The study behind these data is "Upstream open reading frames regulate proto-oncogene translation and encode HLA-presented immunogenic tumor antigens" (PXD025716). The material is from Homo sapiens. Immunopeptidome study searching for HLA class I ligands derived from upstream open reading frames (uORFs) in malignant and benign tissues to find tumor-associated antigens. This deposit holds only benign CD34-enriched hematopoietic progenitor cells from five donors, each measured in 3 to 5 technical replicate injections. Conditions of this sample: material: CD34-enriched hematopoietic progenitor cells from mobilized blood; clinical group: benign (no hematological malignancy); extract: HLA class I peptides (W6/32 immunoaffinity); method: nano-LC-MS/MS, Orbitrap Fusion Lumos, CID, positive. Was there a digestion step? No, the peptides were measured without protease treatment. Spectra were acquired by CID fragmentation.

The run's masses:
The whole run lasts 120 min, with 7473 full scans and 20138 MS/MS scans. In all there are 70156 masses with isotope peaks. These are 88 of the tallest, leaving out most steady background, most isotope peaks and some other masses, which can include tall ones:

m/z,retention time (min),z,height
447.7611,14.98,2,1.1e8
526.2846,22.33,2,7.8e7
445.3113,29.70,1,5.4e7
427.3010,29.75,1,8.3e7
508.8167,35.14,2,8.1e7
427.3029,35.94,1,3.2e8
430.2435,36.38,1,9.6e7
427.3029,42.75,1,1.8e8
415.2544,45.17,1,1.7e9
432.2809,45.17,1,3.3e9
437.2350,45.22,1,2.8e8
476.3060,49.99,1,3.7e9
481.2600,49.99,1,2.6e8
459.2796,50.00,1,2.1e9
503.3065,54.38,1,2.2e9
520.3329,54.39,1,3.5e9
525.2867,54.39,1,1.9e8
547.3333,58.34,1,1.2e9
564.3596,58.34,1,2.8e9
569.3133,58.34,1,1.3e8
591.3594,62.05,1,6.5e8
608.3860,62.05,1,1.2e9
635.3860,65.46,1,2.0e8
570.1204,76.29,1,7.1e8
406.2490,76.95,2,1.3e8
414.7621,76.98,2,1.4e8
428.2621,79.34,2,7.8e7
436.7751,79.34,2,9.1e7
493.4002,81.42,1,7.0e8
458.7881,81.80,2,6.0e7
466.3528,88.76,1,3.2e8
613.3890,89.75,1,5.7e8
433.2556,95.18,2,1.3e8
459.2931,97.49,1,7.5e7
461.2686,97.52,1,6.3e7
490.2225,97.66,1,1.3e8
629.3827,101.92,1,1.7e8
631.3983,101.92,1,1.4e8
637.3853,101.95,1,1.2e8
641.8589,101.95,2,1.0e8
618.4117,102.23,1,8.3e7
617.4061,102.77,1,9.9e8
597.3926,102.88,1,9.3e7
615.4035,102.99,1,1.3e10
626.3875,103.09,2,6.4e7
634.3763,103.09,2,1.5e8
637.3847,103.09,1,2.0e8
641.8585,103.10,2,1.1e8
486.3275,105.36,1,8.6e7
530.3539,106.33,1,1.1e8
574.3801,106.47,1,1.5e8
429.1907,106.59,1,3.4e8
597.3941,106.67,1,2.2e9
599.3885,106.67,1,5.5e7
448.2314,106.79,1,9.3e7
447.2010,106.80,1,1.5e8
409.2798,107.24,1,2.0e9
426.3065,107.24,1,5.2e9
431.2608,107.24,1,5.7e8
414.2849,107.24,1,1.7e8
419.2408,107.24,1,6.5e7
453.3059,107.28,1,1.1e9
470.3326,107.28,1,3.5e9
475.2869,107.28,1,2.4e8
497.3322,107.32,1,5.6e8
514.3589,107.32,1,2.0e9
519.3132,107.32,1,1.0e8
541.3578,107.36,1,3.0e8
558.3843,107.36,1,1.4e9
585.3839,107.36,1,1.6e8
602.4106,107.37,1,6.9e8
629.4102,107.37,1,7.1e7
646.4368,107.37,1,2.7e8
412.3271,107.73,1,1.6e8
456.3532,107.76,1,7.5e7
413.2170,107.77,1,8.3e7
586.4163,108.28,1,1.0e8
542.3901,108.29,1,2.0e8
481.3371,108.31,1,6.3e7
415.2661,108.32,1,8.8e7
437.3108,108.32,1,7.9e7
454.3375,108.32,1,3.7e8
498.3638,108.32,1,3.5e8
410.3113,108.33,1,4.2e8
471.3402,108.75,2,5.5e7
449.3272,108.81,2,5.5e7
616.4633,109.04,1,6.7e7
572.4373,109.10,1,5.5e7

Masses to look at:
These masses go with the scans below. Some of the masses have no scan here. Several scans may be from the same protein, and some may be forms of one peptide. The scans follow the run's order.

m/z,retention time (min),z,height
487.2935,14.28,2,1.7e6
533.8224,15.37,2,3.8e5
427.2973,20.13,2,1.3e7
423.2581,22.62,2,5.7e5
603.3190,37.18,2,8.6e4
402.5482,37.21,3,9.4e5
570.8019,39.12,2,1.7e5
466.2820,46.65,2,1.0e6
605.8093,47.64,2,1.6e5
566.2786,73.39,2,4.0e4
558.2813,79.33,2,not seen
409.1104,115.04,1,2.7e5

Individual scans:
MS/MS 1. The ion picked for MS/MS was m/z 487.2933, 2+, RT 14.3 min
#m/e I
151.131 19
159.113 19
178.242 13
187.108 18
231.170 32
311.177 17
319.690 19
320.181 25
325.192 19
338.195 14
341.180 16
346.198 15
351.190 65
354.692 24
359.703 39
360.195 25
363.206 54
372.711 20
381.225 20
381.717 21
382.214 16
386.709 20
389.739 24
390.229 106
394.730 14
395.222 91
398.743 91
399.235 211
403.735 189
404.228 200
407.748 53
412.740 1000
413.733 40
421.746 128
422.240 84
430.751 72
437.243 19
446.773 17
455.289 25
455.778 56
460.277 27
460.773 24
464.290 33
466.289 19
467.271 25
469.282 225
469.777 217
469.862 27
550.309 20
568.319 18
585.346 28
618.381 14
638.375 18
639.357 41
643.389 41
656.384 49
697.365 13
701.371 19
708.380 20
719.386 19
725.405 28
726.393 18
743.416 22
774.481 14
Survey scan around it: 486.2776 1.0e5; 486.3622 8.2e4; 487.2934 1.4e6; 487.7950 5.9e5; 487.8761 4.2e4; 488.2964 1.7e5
Hits: {"QARKTASVL": "99%"}
Ion assignments:
b(8)-H2O++: 412.740
b(8)++: 421.746
b(7)-H2O++: 363.206
b(6): 656.384
b(6)-NH3: 639.357
y(2): 231.170
b(5): 585.346
b(7)-H2O: 725.405
b(4)-NH3: 467.271
b(6)-NH3++: 320.181
b(7): 743.416
b(4)-H2O: 466.289
b(6)-H2O++: 319.690
b(7)-NH3: 726.393
b(5)-NH3: 568.319
b(6)-H2O: 638.375
y(6): 618.381
b(3)-H2O: 338.195
y(7): 774.481

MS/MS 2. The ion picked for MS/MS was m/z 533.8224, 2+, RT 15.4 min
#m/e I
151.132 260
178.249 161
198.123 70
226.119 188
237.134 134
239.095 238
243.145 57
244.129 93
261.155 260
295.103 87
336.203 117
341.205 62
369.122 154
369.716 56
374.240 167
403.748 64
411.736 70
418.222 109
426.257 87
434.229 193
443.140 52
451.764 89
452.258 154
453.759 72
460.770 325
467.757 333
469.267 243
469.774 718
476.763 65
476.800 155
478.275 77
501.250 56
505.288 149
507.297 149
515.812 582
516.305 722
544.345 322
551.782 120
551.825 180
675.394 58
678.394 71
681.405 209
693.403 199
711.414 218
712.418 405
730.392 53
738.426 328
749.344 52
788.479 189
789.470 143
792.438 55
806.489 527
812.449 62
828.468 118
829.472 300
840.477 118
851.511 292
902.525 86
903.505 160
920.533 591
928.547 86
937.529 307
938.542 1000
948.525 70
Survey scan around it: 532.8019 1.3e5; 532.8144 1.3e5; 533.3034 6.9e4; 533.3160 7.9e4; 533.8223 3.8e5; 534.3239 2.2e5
Hits: {"KSLGHGLINK": "99%"}
Ion assignments:
y(9): 938.542
y(9)++: 469.774
b(9): 920.533
b(8): 806.489
y(7): 738.426
b(9)++: 460.770
y(5): 544.345
y(8): 851.511
y(2): 261.155
y(6): 681.405
b(7): 693.403
b(8)-H2O: 788.479
y(3): 374.240
b(9)-NH3: 903.505
b(9)-NH3++: 452.258
b(5)-H2O: 505.288
y(2)-NH3: 244.129
b(9)-H2O++: 451.764
y(8)++: 426.257
b(9)-H2O: 902.525
b(2)-H2O: 198.123
b(8)++: 403.748
y(6)++: 341.205
b(7)-H2O: 675.394
y(2)-H2O: 243.145
y(7)++: 369.716

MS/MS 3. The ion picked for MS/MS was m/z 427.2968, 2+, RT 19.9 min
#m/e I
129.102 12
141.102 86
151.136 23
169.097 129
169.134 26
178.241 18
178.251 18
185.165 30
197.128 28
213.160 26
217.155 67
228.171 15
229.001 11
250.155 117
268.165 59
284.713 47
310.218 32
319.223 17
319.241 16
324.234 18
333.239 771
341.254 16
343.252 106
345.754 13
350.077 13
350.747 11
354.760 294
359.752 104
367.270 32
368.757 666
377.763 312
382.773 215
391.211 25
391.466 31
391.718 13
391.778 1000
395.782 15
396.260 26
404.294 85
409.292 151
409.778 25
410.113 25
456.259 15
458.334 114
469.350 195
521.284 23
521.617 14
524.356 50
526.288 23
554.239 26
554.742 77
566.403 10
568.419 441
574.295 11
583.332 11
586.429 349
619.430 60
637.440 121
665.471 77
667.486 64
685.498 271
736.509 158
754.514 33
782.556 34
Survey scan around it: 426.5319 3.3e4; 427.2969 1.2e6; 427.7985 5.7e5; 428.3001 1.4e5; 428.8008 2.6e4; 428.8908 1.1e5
Hits: {"APVKKLVV": "99%"}
Ion assignments:
y(7)++: 391.778
b(7)++: 368.757
y(5): 586.429
y(6): 685.498
VKKL internal: 469.350
b(7): 736.509
b(2): 169.097
b(6): 637.440
b(3)-H2O: 250.155
y(4): 458.334
y(6)++: 343.252
b(7)-H2O++: 359.752
a(2): 141.102
PVKKLV internal: 665.471
y(2): 217.155
b(6)-H2O: 619.430
b(3): 268.165
b(5): 524.356
y(7): 782.556
b(6)-H2O++: 310.218
LV-CO internal: 185.165
PV internal: 197.128
b(4): 396.260
LV internal: 213.160
PV-CO internal: 169.134
b(6)++: 319.223
KLV internal: 341.254
VK internal: 228.171
PVKKL internal: 566.403

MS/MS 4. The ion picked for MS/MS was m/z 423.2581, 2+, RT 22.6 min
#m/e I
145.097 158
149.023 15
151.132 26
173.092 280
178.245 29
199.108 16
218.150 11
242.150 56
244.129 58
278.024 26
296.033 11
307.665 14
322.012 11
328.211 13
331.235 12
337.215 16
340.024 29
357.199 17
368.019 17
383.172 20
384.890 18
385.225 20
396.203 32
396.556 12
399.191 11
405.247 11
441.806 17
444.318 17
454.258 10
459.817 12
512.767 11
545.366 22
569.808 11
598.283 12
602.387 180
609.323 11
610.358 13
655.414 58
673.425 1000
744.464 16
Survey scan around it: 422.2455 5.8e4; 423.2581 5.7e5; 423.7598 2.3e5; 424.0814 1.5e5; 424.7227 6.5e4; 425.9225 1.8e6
Hits: {"TAAGTLIAK": "99%"}
Ion assignments:
y(7): 673.425
b(2): 173.092
y(6): 602.387
a(2): 145.097
b(3): 244.129
y(7)-H2O: 655.414
y(5): 545.366
y(4): 444.318
y(8): 744.464
y(7)++: 337.215
b(7)-H2O: 610.358
y(7)-H2O++: 328.211
y(3): 331.235
y(2): 218.150

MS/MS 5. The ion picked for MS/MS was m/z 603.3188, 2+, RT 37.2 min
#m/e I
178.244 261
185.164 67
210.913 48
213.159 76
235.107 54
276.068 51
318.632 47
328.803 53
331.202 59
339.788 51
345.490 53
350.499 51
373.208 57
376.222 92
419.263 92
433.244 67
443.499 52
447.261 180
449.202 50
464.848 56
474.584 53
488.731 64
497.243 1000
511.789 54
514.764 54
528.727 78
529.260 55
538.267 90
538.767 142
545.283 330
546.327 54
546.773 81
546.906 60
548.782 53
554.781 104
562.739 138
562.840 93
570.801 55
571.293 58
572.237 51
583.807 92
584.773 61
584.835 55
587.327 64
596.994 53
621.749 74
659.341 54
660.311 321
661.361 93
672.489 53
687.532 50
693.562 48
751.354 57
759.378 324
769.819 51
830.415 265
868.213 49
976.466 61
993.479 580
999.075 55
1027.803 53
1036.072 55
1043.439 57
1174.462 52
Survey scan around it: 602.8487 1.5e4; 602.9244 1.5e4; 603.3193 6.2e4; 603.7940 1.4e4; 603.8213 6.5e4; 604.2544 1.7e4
Hits: {"IVYAVDFNHK": "99%"}
Ion assignments:
y(8)++: 497.243
y(8): 993.479
y(4): 545.283
y(6): 759.378
y(5): 660.311
y(7): 830.415
b(4): 447.261
b(6): 661.361
a(4): 419.263
b(3): 376.222
y(9)-NH3++: 538.267
y(9)++: 546.773
b(2): 213.159
VYAV internal: 433.244
a(2): 185.164
y(8)-NH3++: 488.731
YA internal: 235.107
b(5): 546.327
YAVD internal: 449.202

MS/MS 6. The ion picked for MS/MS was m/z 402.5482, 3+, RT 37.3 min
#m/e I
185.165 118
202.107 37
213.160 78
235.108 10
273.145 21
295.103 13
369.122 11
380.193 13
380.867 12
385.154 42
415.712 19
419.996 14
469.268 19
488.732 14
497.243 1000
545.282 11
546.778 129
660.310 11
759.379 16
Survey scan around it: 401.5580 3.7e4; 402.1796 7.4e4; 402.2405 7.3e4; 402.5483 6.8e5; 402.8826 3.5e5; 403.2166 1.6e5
The same neutral mass as scan 5, at another charge and at about the same time. Recurring here: that scan's b(2), y(4), y(5), y(6), y(8)++ and y(9)++.
Hits: {"IVYAVDFNHK": "99%"}
Ion assignments:
y(8)++: 497.243
y(9)++: 546.778
a(2): 185.165
b(2): 213.160
y(4)++: 273.145
y(7)++: 415.712
y(6): 759.379
y(8)-NH3++: 488.732
y(6)++: 380.193
y(5): 660.310
y(4): 545.282
YA internal: 235.108

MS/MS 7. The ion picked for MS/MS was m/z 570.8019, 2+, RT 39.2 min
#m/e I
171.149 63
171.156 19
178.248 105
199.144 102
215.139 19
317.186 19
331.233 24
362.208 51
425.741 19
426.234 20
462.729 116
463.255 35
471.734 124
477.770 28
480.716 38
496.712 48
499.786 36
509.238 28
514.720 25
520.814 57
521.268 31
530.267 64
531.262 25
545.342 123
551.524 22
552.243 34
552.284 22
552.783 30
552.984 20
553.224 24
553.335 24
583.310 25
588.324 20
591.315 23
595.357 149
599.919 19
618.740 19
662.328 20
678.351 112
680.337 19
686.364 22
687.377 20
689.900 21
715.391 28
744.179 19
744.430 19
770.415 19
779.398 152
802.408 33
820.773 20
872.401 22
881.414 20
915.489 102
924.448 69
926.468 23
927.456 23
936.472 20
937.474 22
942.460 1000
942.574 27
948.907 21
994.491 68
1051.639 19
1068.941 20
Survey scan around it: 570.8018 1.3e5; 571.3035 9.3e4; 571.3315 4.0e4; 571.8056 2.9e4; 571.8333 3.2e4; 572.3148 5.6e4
Hits: {"VVYTSEMALK": "99%"}
Ion assignments:
y(8): 942.460
y(7): 779.398
y(8)++: 471.734
y(8)-H2O++: 462.729
y(6): 678.351
b(2): 199.144
y(8)-H2O: 924.448
b(9): 994.491
a(2): 171.149
b(3): 362.208
b(4): 463.255
y(9)++: 521.268
y(3): 331.233
y(5): 591.315
b(8): 881.414

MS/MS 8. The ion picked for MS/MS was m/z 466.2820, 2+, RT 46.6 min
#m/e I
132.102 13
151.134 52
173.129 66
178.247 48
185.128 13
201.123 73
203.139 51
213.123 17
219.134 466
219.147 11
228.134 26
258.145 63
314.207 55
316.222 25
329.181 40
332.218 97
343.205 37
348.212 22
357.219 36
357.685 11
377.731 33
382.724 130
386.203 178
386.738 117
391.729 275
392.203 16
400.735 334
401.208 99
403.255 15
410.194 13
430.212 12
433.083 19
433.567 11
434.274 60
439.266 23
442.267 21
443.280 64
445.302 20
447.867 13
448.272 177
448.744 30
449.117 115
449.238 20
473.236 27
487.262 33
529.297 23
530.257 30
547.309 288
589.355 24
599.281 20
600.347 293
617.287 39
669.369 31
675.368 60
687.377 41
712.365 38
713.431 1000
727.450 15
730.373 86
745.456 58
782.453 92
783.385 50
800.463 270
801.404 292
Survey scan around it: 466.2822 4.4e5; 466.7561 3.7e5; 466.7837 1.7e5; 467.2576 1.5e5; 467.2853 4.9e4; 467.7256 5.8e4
Hits: {"SVRGSILSL": "99%"}
Ion assignments:
b(7): 713.431
y(2): 219.134
b(8)++: 400.735
b(6): 600.347
b(8)-H2O++: 391.729
b(8): 800.463
y(3): 332.218
b(8)-H2O: 782.453
y(2)-H2O: 201.123
y(7): 745.456
y(3)-H2O: 314.207
b(3): 343.205
b(7)++: 357.219
b(5): 487.262
y(6): 589.355
b(7)-H2O++: 348.212
y(4): 445.302
y(7)-H2O: 727.450
y(1): 132.102
Probable co-eluting peptide: SAVQSGSLAL [z=2] - y(2) 203.139, b(3) 258.145, y(3) 316.222, b(4) 386.203, y(4) 403.255, b(5) 473.236, b(6) 530.257, y(6) 547.309, b(7) 617.287, y(7) 675.368, b(8) 730.373

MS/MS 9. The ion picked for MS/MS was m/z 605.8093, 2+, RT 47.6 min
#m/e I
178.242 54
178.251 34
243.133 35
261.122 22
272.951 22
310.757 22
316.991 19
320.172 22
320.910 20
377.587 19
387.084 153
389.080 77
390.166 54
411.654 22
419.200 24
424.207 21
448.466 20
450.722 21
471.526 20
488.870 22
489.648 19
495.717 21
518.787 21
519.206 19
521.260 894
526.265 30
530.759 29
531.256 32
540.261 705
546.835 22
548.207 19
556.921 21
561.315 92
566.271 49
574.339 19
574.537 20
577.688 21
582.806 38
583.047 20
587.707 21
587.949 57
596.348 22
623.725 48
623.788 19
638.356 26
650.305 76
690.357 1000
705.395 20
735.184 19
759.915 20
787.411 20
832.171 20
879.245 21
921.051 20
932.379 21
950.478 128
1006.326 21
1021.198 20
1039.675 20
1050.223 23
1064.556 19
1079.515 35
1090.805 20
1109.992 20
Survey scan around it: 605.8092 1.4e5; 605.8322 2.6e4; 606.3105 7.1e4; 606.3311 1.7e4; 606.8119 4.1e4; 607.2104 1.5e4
Hits: {"YRQLEPYEL": "99%"}
Ion assignments:
b(5): 690.357
y(4): 521.260
b(8)++: 540.261
b(7): 950.478
b(4): 561.315
y(5): 650.305
EPY internal: 390.166
b(8): 1079.515
y(2)-H2O: 243.133
b(8)-H2O++: 531.256
PY internal: 261.122
b(2): 320.172
y(3): 424.207
b(6): 787.411
EPYE internal: 519.206

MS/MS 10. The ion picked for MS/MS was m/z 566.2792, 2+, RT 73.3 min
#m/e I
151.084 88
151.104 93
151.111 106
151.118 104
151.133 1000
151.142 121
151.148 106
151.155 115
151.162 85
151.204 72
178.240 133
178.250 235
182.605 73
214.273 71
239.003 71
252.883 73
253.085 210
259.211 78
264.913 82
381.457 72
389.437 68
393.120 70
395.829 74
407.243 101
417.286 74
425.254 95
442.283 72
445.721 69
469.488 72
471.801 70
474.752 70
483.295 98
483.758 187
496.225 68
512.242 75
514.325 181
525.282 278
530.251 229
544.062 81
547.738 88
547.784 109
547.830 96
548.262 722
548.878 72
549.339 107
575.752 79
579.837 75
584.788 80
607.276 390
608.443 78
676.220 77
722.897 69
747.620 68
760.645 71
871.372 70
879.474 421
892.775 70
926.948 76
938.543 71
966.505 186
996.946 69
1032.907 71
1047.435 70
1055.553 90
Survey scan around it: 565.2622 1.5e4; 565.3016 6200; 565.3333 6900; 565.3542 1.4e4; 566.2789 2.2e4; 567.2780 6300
Hits: {"WPQLPSGLSM(+15.99)": "90%"}
Ion assignments:
b(8): 879.474
y(6): 607.276
b(4): 525.282
y(2): 253.085
b(9): 966.505

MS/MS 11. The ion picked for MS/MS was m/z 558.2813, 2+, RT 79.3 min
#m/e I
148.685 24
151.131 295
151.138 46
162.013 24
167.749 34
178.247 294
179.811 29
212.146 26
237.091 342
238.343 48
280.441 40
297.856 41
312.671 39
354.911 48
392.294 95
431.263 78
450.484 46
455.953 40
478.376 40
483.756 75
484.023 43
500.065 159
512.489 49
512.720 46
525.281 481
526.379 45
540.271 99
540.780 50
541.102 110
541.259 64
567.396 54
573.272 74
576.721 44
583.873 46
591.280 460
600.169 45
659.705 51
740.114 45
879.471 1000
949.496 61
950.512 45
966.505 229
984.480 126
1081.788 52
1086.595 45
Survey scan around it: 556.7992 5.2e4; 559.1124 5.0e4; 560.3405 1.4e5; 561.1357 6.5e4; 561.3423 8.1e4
Compared with scan 10, this peptide measures about 16.00 Da lighter. The peaks in common include that scan's b(4), b(8) and b(9). Shifted by that mass: that scan's y(2) to 237.091, y(6) to 591.280.
Hits: {"WPQLPSGLSM": "90%"}
Ion assignments:
b(8): 879.471
b(4): 525.281
y(6): 591.280
y(2): 237.091
b(9): 966.505
y(6)-H2O: 573.272

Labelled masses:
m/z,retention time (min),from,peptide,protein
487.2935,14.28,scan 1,QARKTASVL,RSL1D1
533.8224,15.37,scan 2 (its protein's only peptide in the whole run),KSLGHGLINK,WDR36 (rests on one peptide)
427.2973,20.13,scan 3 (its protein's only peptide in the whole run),APVKKLVV,RPL22 (rests on one peptide)
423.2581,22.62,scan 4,TAAGTLIAK,ARHGAP45
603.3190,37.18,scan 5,IVYAVDFNHK,CPSF2
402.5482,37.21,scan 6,IVYAVDFNHK,CPSF2
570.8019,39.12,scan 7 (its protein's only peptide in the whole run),VVYTSEMALK,CENPE (rests on one peptide)
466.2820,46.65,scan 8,SVRGSILSL,MAN2C1
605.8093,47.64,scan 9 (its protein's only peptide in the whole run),YRQLEPYEL,CRHBP (rests on one peptide)
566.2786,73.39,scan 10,WPQLPSGLSM(+15.99),GSDMD
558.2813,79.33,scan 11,WPQLPSGLSM,GSDMD
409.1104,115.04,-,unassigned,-